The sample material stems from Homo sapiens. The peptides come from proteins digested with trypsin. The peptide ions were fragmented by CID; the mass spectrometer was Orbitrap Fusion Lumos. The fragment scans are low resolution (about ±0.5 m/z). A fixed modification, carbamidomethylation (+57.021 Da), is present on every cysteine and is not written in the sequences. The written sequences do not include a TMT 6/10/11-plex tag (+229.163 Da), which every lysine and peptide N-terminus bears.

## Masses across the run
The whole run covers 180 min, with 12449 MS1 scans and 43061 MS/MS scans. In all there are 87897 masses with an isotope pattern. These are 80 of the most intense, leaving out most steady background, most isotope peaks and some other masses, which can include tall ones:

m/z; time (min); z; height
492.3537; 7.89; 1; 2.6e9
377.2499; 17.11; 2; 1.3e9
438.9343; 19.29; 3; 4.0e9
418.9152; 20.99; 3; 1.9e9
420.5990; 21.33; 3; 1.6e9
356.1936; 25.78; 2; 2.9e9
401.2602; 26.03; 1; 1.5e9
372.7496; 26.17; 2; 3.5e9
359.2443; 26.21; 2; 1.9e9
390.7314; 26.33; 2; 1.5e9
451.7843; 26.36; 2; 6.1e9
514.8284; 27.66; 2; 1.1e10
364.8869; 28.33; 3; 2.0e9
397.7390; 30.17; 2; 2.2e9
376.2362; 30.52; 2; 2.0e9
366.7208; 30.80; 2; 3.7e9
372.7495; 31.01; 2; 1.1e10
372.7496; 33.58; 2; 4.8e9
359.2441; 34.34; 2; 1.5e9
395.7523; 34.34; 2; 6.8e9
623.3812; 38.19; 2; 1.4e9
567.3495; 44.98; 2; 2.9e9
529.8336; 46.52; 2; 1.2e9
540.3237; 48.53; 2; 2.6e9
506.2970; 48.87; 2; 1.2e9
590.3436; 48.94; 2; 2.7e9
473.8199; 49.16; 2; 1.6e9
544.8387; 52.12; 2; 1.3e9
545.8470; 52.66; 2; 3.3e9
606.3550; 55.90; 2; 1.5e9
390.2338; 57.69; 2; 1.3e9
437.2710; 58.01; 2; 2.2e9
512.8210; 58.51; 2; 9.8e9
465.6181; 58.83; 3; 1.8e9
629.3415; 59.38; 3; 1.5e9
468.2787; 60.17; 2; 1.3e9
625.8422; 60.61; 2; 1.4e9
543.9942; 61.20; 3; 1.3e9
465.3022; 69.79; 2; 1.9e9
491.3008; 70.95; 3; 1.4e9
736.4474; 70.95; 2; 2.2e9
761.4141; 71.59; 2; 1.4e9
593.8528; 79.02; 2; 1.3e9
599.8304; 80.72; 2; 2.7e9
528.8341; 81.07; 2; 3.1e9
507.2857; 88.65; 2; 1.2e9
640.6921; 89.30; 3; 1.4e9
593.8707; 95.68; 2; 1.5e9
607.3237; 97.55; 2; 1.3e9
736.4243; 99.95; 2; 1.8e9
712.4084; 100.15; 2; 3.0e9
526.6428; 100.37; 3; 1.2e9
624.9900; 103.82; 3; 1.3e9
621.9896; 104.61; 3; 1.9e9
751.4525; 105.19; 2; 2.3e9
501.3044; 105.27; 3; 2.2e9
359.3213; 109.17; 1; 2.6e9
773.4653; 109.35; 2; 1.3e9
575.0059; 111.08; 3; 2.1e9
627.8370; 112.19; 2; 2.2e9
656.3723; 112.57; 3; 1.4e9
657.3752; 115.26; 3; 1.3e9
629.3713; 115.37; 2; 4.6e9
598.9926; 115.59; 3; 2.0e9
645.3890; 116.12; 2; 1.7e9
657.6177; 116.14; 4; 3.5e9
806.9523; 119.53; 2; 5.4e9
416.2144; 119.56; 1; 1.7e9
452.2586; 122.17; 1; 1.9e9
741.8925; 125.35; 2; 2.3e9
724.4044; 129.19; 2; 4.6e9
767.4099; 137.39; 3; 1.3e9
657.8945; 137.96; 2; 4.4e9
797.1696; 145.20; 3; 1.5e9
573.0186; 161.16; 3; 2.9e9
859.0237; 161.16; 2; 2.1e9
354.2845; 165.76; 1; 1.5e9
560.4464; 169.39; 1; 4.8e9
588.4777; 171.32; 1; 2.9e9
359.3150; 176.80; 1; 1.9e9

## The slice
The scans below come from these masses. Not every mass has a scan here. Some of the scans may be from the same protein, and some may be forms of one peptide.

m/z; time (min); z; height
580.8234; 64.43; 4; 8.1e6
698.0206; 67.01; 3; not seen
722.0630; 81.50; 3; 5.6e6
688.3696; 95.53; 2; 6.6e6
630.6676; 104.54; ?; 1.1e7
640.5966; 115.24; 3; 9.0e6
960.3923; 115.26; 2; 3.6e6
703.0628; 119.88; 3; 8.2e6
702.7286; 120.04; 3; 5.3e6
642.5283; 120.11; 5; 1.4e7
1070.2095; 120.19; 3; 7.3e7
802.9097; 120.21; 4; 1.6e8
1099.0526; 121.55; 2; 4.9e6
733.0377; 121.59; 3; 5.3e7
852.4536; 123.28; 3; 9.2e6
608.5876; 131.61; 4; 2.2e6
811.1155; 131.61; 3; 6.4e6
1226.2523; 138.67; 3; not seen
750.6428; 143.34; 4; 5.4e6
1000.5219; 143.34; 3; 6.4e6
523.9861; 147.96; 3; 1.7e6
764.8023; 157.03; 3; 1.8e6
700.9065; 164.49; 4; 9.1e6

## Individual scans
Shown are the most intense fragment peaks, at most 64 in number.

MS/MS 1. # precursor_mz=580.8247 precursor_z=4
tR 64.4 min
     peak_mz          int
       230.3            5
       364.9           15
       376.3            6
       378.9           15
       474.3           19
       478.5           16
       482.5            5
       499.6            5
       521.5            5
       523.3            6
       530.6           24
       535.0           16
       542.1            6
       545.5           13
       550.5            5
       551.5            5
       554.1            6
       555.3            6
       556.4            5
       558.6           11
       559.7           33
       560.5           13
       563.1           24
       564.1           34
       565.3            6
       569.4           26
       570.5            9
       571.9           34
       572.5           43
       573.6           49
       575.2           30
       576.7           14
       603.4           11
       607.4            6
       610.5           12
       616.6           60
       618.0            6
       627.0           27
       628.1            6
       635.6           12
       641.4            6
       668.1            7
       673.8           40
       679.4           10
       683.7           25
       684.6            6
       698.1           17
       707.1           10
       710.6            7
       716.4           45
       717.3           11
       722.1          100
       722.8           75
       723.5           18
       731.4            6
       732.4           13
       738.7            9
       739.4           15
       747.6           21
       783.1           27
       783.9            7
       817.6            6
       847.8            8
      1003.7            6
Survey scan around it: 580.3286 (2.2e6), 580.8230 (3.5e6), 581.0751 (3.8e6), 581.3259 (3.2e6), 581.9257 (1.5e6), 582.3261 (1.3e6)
Ions assigned: 378.9 = b4 2+; 474.3 = y4; 478.5 = b6 2+; 530.6 = b9 3+; 535.0 = b7 2+; 545.5 = y7 2+; 573.6 = b10 3+; 576.7 = parent-H2O 4+; 603.4 = y5; 610.5 = b3-NH3 or b11-H2O 3+; 616.6 = b8 2+ or b11 3+; 627.0 = y8 2+; 635.6 = b12 3+; 673.8 = b13 3+; 683.7 = y9 2+; 716.4 = b14 3+; 732.4 = y6; 739.4 = b4-NH3; 747.6 = y10 2+; 783.1 = y11 2+
Call: RLQEAQLYKEEGNQR
Chance of being right: 99%
Also possible: none in contention
Protein: Tetratricopeptide repeat protein 9C (TTC9C, Q8N5M4)

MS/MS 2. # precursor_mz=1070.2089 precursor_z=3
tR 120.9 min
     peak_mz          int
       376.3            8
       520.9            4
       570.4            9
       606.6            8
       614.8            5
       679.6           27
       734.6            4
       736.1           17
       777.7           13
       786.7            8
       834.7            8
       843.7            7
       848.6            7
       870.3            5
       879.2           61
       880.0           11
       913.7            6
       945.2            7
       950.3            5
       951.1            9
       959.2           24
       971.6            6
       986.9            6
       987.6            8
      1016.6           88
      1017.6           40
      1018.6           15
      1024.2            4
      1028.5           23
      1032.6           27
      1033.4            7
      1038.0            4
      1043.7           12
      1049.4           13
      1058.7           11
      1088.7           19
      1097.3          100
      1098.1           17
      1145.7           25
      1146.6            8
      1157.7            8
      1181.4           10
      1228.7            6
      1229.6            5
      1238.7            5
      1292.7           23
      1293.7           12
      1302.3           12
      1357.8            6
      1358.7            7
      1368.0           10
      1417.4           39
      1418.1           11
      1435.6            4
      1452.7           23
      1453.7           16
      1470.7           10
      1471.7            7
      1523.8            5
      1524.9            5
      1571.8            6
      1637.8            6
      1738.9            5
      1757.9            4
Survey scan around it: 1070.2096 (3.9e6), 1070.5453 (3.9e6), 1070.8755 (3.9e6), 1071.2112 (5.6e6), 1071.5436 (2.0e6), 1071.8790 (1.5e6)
Ions assigned: 376.3 = y1; 570.4 = b8-H2O 2+; 614.8 = b9 2+; 679.6 = b10 2+; 734.6 = y4; 736.1 = b11 2+; 777.7 = b12-H2O 2+; 786.7 = b12 2+; 834.7 = b13-H2O 2+; 843.7 = b13 2+; 848.6 = y5; 879.2 = b14 2+; 959.2 = b15 2+; 971.6 = b6; 1016.6 = y7; 1017.6 = y7 isotope; 1032.6 = b16 2+; 1097.3 = b17 2+; 1145.7 = y8; 1146.6 = y8 isotope; 1157.7 = b8; 1181.4 = b19 2+; 1228.7 = b9; 1229.6 = b9 isotope; 1292.7 = y9; 1293.7 = y9 isotope; 1302.3 = b21 2+; 1357.8 = b10; 1358.7 = b22-H2O 2+; 1368.0 = b22 2+; 1417.4 = b23 2+; 1435.6 = y10-NH3; 1452.7 = y10; 1453.7 = y10 isotope; 1470.7 = b11; 1471.7 = b11 isotope; 1523.8 = y11; 1524.9 = y11 isotope; 1571.8 = b12; 1637.8 = y12; 1738.9 = y13
Call: AYHEQLSVAEITNACFEPANQMVK
Chance of being right: 99%
Also possible: none in contention
Protein: Tubulin alpha-1A chain (TUBA1A, Q71U36) (or a close relative)

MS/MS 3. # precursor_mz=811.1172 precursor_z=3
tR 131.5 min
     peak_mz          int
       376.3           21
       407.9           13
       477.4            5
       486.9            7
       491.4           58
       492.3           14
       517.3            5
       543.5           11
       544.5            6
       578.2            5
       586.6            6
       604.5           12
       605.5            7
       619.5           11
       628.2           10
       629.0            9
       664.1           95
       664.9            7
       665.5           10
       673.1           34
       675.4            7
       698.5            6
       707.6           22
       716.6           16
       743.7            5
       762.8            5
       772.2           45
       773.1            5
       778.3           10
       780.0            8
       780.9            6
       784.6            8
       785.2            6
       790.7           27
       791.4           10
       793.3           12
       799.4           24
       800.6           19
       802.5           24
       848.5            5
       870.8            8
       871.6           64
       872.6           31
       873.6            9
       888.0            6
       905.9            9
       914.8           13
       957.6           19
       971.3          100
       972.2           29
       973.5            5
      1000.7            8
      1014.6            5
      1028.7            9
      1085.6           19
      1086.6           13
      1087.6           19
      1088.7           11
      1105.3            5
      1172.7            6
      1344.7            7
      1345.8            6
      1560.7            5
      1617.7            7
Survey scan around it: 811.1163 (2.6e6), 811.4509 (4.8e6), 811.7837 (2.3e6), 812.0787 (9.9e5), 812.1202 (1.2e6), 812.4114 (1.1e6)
Ions assigned: 376.3 = y1; 407.9 = y5 2+; 491.4 = y2; 492.3 = y2 isotope; 517.3 = a3; 543.5 = b8 2+; 604.5 = y3; 664.1 = b11-H2O 2+; 673.1 = b11 2+; 707.6 = b12-H2O 2+; 716.6 = b12 2+; 772.2 = b13-H2O 2+; 780.0 = y13 2+; 871.6 = y6; 872.6 = y6 isotope; 888.0 = y15 2+; 914.8 = b16 2+; 971.3 = b17 2+; 1000.7 = y7; 1028.7 = b18 2+; 1085.6 = b8; 1086.6 = b8 isotope; 1087.6 = y8; 1088.7 = y8 isotope; 1172.7 = b9; 1344.7 = b11; 1345.8 = b11 isotope; 1560.7 = b13; 1617.7 = b14
Call: EEGLSQVLSTASEGPLIDK
Chance of being right: 99%
Also possible: none in contention
Protein: Protein angel homolog 1 (ANGEL1, Q9UNK9)

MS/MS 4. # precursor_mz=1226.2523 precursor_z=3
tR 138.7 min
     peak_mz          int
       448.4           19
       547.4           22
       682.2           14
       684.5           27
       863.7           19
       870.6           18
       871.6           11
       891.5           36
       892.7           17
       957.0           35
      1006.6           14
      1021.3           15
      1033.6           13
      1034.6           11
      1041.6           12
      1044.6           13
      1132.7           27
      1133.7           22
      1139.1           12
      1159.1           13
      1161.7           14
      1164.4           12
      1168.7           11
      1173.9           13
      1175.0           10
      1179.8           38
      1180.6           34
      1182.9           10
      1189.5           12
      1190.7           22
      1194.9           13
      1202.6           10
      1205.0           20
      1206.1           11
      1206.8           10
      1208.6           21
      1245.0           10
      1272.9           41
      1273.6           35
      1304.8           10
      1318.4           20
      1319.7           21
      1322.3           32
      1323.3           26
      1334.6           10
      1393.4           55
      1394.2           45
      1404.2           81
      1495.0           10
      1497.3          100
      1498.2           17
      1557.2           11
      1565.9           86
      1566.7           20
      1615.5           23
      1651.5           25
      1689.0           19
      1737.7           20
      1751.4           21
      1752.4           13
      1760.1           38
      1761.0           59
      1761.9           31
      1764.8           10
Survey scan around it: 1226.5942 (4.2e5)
Ions assigned: nothing assigned
Call: unassigned

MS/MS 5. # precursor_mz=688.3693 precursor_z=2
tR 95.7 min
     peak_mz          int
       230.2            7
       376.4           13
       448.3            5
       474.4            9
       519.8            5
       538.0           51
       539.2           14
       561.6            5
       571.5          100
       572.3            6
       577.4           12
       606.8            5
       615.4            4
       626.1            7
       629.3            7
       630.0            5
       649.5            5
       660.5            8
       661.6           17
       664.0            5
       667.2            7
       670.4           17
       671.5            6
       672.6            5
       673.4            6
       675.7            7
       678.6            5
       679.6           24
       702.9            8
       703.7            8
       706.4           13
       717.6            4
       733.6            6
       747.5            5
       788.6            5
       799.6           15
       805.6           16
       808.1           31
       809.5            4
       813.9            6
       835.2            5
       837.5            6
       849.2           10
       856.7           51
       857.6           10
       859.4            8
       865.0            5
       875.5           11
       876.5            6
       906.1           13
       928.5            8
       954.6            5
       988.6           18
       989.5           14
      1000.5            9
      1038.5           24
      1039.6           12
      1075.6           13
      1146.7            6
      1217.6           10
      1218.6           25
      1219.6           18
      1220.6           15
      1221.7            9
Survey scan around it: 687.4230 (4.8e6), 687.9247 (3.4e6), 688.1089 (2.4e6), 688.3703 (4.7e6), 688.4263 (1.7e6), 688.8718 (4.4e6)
Ions assigned: 376.4 = y1; 448.3 = b2; 538.0 = y6 2+; 577.4 = b3; 670.4 = y3; 671.5 = y3 isotope; 679.6 = parent-H2O 2+; 706.4 = b4; 799.6 = y4; 809.5 = a5; 837.5 = b5; 928.5 = y5; 1000.5 = b6; 1075.6 = y6
Call: AFEEMYK
Chance of being right: 99%
Also possible: none in contention
Protein: Tudor domain-containing protein 7 (TDRD7, Q8NHU6)

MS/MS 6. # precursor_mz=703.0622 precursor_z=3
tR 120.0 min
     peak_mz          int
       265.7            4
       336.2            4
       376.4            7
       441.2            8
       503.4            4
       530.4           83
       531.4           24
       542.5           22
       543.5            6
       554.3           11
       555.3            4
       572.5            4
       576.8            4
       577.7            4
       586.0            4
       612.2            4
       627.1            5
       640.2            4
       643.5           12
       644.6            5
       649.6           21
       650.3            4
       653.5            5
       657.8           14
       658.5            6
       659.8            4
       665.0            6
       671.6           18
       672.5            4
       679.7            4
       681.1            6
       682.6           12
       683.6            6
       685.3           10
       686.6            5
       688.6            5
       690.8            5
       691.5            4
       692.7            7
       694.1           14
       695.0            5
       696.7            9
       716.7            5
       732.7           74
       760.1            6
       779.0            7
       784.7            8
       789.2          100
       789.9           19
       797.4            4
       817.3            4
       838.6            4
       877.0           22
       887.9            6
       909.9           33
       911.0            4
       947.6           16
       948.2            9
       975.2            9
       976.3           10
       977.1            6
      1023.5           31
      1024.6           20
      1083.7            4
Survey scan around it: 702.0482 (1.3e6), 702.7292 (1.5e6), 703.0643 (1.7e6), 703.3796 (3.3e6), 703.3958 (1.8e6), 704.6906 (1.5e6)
Ions assigned: 376.4 = y1; 530.4 = y3; 531.4 = y3 isotope; 542.5 = y8 2+; 643.5 = y4; 644.6 = y4 isotope; 649.6 = y10 2+; 696.7 = parent-H2O 3+; 732.7 = b11 2+; 789.2 = b12 2+; 1023.5 = b7; 1024.6 = b7 isotope; 1083.7 = y8
Call: TLYSDTIPEDVLPGK isolated at M+1
Chance of being right: 99%
Also possible: none in contention
Protein: Protocadherin Fat 1 (FAT1, Q14517)

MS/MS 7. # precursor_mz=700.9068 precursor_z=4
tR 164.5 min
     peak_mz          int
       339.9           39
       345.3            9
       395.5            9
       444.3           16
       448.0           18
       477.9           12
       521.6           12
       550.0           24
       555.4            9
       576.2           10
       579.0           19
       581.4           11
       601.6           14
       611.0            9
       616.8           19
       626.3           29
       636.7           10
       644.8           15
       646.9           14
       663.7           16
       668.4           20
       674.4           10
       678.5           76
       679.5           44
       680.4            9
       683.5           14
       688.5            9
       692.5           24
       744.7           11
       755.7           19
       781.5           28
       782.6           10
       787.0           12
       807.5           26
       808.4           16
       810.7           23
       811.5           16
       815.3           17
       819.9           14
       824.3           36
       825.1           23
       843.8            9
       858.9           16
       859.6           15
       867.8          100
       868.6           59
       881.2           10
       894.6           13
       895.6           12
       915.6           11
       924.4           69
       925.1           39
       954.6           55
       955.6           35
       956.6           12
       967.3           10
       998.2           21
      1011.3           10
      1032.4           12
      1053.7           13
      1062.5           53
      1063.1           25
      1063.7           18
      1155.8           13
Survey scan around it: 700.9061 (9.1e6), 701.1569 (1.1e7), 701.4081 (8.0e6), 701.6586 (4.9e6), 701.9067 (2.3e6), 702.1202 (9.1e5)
Ions assigned: 339.9 = y6 2+; 345.3 = y3; 444.3 = y4; 477.9 = y8 2+; 555.4 = b3; 581.4 = y5; 668.4 = b4; 678.5 = y6; 744.7 = b11-H2O 2+; 755.7 = y13 2+; 781.5 = b5; 782.6 = b5 isotope; 807.5 = y7; 808.4 = y7 isotope; 810.7 = b12 2+; 824.3 = y14 2+; 867.8 = b13 2+; 894.6 = b6; 924.4 = b14 2+; 954.6 = y8; 955.6 = y8 isotope; 1062.5 = b16 2+
Call: LPDLIIFLHTLNNIFEPHVAVR
Chance of being right: 99%
Also possible: none in contention
Protein: Small ribosomal subunit protein uS2m (MRPS2, Q9Y399)

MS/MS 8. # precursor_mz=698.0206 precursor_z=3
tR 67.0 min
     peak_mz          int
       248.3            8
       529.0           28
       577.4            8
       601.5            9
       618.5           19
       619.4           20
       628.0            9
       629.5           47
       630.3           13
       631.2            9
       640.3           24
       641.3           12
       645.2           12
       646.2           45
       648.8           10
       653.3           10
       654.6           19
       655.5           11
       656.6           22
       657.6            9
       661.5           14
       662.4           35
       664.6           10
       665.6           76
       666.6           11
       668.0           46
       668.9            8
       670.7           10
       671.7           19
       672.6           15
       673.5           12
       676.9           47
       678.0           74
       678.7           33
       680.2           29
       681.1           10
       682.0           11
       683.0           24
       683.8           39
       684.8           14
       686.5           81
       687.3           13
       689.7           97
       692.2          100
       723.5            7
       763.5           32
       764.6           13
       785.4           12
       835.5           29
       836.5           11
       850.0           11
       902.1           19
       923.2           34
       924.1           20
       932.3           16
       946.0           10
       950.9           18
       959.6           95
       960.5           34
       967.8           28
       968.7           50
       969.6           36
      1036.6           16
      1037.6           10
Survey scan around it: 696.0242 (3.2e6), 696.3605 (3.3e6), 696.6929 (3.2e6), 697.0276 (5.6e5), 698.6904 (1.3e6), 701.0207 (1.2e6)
Ions assigned: 577.4 = b3; 629.5 = b7 2+; 654.6 = y9 2+; 692.2 = parent-H2O 3+; 785.4 = b5; 835.5 = y7; 836.5 = y7 isotope; 959.6 = b13 2+
Call: YLAADKDGNVTCER and a sodium ion in place of a proton (+21.982 Da), position not fixed by the fragments
Chance of being right: 90%
Also possible: none in contention
Protein: Fascin (FSCN1, Q16658)

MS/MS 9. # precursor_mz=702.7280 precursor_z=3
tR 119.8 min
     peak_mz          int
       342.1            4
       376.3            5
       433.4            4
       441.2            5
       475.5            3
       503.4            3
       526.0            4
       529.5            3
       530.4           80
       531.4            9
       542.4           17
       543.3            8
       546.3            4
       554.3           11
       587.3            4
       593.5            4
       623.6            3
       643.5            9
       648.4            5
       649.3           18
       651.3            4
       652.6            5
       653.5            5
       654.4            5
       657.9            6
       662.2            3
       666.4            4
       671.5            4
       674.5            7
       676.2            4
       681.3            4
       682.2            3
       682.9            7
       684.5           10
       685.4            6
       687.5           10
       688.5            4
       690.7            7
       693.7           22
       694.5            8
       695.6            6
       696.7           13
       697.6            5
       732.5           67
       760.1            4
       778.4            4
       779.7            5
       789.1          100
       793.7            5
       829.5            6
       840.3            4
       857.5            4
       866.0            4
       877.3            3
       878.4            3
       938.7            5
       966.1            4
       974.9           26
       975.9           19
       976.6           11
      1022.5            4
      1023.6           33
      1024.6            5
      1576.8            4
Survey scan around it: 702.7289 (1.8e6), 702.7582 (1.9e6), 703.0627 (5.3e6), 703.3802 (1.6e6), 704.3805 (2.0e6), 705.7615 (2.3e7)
Ions assigned: 376.3 = y1; 433.4 = y2; 503.4 = b7-H2O 2+; 530.4 = y3; 531.4 = y3 isotope; 542.4 = y8 2+; 643.5 = y4; 649.3 = y10 2+; 682.9 = b10 2+; 694.5 = b4; 732.5 = b11 2+; 789.1 = b12 2+; 857.5 = y6; 866.0 = b14 2+; 1023.6 = b7; 1024.6 = b7 isotope; 1576.8 = b12
Call: TLYSDTIPEDVLPGK
Chance of being right: 99%
Also possible: none in contention
Protein: Protocadherin Fat 1 (FAT1, Q14517)

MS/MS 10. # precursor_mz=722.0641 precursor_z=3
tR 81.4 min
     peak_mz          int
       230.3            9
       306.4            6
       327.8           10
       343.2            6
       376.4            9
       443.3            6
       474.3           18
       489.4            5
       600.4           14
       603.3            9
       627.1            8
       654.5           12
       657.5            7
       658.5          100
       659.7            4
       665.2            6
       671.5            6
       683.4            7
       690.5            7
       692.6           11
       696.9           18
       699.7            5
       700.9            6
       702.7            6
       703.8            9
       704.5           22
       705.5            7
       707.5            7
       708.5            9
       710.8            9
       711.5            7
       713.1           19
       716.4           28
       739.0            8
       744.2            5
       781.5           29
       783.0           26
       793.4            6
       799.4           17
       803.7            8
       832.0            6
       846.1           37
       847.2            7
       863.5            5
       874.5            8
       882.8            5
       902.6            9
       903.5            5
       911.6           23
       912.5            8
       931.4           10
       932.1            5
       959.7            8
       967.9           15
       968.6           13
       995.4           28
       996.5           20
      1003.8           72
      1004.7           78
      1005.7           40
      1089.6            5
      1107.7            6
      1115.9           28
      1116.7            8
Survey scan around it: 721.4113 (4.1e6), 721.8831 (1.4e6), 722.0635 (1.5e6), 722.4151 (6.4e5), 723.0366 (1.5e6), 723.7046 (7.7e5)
Compared with scan 1, the neutral mass is about 156.10 Da lighter. The peaks in common include that scan's y4, y5, y8 2+, y9 2+ and y11 2+.
Ions assigned: 343.2 = b1; 443.3 = a2; 474.3 = y4; 600.4 = b3; 603.3 = y5; 627.1 = y8 2+; 654.5 = b4-NH3; 671.5 = b4; 683.4 = y9 2+; 716.4 = parent-H2O 3+; 781.5 = b9 2+ or b5-H2O; 783.0 = y11 2+; 799.4 = b5; 846.1 = b10 2+; 874.5 = b11 2+; 902.6 = y13-H2O 2+; 911.6 = y13 2+; 931.4 = b12 2+; 1089.6 = y7
Call: LQEAQLYKEEGNQR
Chance of being right: 99%
Also possible: none in contention
Protein: Tetratricopeptide repeat protein 9C (TTC9C, Q8N5M4)

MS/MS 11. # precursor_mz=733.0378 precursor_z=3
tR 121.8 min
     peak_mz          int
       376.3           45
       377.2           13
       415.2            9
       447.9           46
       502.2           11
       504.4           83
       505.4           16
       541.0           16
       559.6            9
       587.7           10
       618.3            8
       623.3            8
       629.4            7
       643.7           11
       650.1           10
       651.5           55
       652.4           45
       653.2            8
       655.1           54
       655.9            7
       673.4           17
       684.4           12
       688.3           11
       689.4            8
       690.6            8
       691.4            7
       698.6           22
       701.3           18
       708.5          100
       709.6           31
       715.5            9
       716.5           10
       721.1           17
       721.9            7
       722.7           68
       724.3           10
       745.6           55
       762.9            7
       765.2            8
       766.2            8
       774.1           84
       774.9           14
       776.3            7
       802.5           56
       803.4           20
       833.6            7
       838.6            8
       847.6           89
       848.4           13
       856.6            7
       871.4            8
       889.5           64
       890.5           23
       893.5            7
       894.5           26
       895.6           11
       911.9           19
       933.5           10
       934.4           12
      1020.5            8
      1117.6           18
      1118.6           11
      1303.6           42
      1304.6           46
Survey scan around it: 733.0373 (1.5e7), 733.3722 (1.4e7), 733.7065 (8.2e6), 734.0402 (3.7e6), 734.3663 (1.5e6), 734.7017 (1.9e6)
Ions assigned: 376.3 = y1; 377.2 = y1 isotope; 447.9 = y5 2+; 504.4 = y2; 505.4 = y2 isotope; 541.0 = y7 2+; 559.6 = b8 2+; 587.7 = b9 2+; 651.5 = y3; 655.1 = y9 2+; 673.4 = b4; 698.6 = y10 2+; 708.5 = y4; 709.6 = y4 isotope; 745.6 = b11 2+; 762.9 = y11 2+; 774.1 = b12 2+; 802.5 = b5; 803.4 = b5 isotope; 838.6 = b13-H2O 2+; 847.6 = b13 2+; 871.4 = b6-H2O; 889.5 = b6; 890.5 = b6 isotope; 894.5 = y5; 895.6 = y5 isotope; 911.9 = b14 2+; 1117.6 = b8; 1118.6 = b8 isotope; 1303.6 = b10
Call: NESLESPMGEWGFQK
Chance of being right: 99%
Also possible: none in contention
Protein: Starch-binding domain-containing protein 1 (STBD1, O95210)

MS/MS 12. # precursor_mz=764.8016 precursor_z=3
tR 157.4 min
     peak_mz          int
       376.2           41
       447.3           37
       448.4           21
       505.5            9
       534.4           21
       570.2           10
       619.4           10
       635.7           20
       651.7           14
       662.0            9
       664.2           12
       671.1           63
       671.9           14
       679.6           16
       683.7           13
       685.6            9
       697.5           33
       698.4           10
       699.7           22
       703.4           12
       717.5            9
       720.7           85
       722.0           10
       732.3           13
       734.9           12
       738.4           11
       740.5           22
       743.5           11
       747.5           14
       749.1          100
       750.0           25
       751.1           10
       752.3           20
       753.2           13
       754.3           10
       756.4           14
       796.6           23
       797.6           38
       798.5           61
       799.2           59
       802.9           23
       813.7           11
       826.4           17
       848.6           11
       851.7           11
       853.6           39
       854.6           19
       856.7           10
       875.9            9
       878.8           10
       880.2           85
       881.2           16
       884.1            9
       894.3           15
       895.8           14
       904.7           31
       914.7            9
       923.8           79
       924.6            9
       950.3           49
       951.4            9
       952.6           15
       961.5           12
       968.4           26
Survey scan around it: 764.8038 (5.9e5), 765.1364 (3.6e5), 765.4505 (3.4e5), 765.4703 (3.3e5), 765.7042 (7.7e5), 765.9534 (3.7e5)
Ions assigned: 376.2 = y1; 447.3 = y2; 534.4 = y3; 635.7 = b11 2+; 671.1 = b12 2+; 697.5 = y4; 698.4 = y4 isotope; 720.7 = b13 2+; 749.1 = b14 2+; 796.6 = y5 or y14 2+; 798.5 = b15 2+; 853.6 = y6; 854.6 = y6 isotope; 880.2 = b16 2+; 923.8 = b17 2+; 924.6 = b8-H2O; 950.3 = b18-H2O 2+; 952.6 = y7
Call: VTATVAGLTLLAVGVYSAK
Chance of being right: 90%
Also possible: none in contention
Protein: ATPase family AAA domain-containing protein 3A (ATAD3A, Q9NVI7) (or a close relative)

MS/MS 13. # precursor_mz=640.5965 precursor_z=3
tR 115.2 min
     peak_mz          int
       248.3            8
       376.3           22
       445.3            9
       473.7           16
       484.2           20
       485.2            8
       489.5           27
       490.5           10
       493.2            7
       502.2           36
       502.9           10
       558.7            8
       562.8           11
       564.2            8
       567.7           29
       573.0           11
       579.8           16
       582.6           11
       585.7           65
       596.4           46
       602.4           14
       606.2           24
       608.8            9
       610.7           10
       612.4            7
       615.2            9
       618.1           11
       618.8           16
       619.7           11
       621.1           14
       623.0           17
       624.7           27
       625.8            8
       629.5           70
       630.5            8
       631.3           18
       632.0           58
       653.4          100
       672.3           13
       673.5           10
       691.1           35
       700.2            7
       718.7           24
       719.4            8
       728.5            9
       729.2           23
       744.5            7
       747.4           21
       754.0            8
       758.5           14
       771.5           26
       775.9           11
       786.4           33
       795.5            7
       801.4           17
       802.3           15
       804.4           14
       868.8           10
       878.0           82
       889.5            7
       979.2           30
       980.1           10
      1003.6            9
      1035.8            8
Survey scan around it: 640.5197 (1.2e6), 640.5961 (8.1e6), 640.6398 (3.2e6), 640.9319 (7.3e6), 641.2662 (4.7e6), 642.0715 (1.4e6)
Ions assigned: 484.2 = y5; 485.2 = y5 isotope; 493.2 = b9-H2O 2+; 502.2 = b9 2+; 558.7 = b10-H2O 2+; 567.7 = b10 2+; 596.4 = b11 2+; 602.4 = a4; 612.4 = b4-H2O; 615.2 = y6; 624.7 = b12 2+; 653.4 = b13 2+; 672.3 = y7; 718.7 = b14 2+; 729.2 = y8; 747.4 = b15 2+; 758.5 = b6; 775.9 = b16 2+; 786.4 = y9; 795.5 = b17-H2O 2+; 804.4 = b17 2+; 878.0 = b18 2+; 889.5 = b7; 1003.6 = b9
Call: DPGMGAMGGMGGGMGGGM[+15.9949]F
Chance of being right: 90%
Also possible: none in contention
Protein: 60 kDa heat shock protein, mitochondrial (HSPD1, P10809)

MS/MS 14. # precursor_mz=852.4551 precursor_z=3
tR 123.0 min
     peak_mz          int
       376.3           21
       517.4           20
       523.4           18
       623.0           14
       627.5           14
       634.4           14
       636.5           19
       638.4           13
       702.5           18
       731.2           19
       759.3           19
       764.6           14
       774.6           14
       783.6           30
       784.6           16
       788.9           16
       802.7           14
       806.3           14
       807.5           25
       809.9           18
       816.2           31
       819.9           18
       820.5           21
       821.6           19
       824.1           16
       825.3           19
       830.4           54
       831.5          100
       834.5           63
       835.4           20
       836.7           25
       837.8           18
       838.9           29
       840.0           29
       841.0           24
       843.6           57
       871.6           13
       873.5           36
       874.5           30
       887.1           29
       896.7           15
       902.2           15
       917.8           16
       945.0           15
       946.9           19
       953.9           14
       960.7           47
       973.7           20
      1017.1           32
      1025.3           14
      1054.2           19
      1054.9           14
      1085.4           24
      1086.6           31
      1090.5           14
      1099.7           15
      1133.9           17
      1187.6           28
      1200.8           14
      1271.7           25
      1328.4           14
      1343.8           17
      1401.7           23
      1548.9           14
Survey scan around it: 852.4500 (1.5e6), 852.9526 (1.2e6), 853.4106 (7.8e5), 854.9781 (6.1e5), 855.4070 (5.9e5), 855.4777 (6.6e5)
Ions assigned: 376.3 = y1; 523.4 = y2; 627.5 = b11-H2O 2+; 636.5 = y3 or b11 2+; 783.6 = y4; 784.6 = y4 isotope; 830.4 = b15 2+; 871.6 = b7; 896.7 = y5; 960.7 = b17 2+; 1017.1 = b18 2+; 1025.3 = y6; 1090.5 = b19 2+; 1099.7 = b9; 1200.8 = b10; 1271.7 = b11
Call: NGQLAASVETAGDSELFLM[+15.9949]K
Chance of being right: 98%
Also possible: none in contention
Protein: Fascin (FSCN1, Q16658)

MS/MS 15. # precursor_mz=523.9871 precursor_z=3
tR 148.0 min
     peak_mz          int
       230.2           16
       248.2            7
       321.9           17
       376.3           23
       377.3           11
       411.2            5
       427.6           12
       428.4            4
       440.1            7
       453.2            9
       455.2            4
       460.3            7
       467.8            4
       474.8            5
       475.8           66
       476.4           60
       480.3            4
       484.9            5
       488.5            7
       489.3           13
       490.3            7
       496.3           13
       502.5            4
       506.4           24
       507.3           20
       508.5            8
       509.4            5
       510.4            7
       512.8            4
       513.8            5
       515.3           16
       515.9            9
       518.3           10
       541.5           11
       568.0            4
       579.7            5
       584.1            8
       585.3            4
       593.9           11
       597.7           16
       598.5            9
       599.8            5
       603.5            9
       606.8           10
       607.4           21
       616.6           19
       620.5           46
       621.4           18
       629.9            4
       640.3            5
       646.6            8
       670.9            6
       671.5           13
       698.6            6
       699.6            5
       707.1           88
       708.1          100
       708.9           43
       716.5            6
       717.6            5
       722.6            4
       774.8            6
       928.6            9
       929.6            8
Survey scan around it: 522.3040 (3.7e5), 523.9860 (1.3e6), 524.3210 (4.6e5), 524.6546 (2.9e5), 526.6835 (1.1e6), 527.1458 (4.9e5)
Ions assigned: 376.3 = y1; 427.6 = y5 2+; 475.8 = b6 2+; 489.3 = y2; 518.3 = parent-H2O 3+; 597.7 = y8 2+ or b8 2+; 603.5 = b3; 620.5 = y3; 621.4 = y3 isotope; 716.5 = b4
Call: FLILPDMLK with a sodium ion in place of a proton (+21.982 Da); the site is not settled
Chance of being right: 90%
Also possible: none in contention
Protein: Small nuclear ribonucleoprotein Sm D3 (SNRPD3, P62318)

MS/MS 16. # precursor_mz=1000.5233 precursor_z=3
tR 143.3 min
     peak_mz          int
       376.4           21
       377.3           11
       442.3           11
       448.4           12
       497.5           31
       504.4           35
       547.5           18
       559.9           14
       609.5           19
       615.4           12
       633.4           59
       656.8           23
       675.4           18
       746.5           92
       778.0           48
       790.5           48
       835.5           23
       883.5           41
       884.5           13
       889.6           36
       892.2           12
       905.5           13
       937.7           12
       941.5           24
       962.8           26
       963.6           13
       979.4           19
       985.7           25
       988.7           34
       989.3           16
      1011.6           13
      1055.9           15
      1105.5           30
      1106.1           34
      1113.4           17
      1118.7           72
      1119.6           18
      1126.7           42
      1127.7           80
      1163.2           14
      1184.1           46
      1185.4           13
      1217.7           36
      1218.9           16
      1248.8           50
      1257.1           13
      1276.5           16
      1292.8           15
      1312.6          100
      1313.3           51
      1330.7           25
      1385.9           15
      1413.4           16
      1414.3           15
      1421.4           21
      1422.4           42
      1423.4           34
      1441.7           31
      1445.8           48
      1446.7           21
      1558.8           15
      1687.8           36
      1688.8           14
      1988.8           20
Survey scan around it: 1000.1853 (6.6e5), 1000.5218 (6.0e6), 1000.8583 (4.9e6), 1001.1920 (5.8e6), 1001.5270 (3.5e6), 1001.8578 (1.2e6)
Ions assigned: 376.4 = y1; 442.3 = y5 2+; 448.4 = b2; 504.4 = y2; 547.5 = b3; 559.9 = b8 2+; 609.5 = b9 2+; 615.4 = y3-H2O; 633.4 = y3; 656.8 = y8 2+ or b10-H2O 2+; 675.4 = b4; 746.5 = y4; 778.0 = y10 2+; 790.5 = b5; 835.5 = y11 2+ or b13-H2O 2+; 883.5 = y5; 884.5 = y5 isotope; 889.6 = b6; 892.2 = y12 2+; 937.7 = b14 2+; 941.5 = y13 2+; 1011.6 = y6; 1055.9 = y15 2+; 1105.5 = y16 2+; 1118.7 = b8; 1119.6 = b8 isotope; 1126.7 = y7; 1127.7 = b17 2+; 1163.2 = y17 2+; 1184.1 = b18 2+; 1217.7 = b9; 1218.9 = b9 isotope; 1248.8 = b19 2+; 1276.5 = y19 2+; 1330.7 = b10; 1441.7 = y9; 1445.8 = b11; 1446.7 = b11 isotope; 1558.8 = b12; 1687.8 = b13; 1688.8 = b13 isotope
Call: FAVQDVNDVLDLEWDQHLEQK
Chance of being right: 99%
Also possible: none in contention
Protein: Nuclear pore complex protein Nup214 (NUP214, P35658)

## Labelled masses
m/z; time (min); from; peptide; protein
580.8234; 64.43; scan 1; RLQEAQLYKEEGNQR; TTC9C
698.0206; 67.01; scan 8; YLAADKDGNVTCER with a sodium ion in place of a proton (+21.982 Da) (unlocalised); FSCN1
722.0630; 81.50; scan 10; LQEAQLYKEEGNQR; TTC9C
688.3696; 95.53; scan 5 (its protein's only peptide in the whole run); AFEEMYK; TDRD7 (rests on one peptide)
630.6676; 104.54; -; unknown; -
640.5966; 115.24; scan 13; DPGMGAMGGMGGGMGGGM[+15.9949]F; HSPD1
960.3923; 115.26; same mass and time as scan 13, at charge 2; DPGMGAMGGMGGGMGGGM[+15.9949]F; HSPD1
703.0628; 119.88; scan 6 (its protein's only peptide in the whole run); TLYSDTIPEDVLPGK isolated at M+1; FAT1 (rests on one peptide)
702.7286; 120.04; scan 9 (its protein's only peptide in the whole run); TLYSDTIPEDVLPGK; FAT1 (rests on one peptide)
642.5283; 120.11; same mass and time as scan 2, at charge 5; AYHEQLSVAEITNACFEPANQMVK; TUBA1A (or a close relative)
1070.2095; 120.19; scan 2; AYHEQLSVAEITNACFEPANQMVK; TUBA1A (or a close relative)
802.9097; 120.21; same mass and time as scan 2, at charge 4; AYHEQLSVAEITNACFEPANQMVK; TUBA1A (or a close relative)
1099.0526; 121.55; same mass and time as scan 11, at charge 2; NESLESPMGEWGFQK; STBD1
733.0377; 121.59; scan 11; NESLESPMGEWGFQK; STBD1
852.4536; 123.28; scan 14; NGQLAASVETAGDSELFLM[+15.9949]K; FSCN1
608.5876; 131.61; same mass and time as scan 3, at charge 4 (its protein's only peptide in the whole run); EEGLSQVLSTASEGPLIDK; ANGEL1 (rests on one peptide)
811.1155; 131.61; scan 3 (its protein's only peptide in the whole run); EEGLSQVLSTASEGPLIDK; ANGEL1 (rests on one peptide)
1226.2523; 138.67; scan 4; unknown; -
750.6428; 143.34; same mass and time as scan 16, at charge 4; FAVQDVNDVLDLEWDQHLEQK; NUP214
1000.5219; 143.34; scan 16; FAVQDVNDVLDLEWDQHLEQK; NUP214
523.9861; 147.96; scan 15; FLILPDMLK, carrying a sodium ion in place of a proton (+21.982 Da) at an undetermined site; SNRPD3
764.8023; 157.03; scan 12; VTATVAGLTLLAVGVYSAK; ATAD3A (or a close relative)
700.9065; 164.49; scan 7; LPDLIIFLHTLNNIFEPHVAVR; MRPS2

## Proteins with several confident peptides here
- Scans 1 and 10: 2 peptides of Tetratricopeptide repeat protein 9C (TTC9C, Q8N5M4). These scans cover residues 4-18 of its 171 residues.
- Scans 8 and 14: 2 peptides of Fascin (FSCN1, Q16658). These scans cover residues 69-82 and 360-379 of its 493 residues.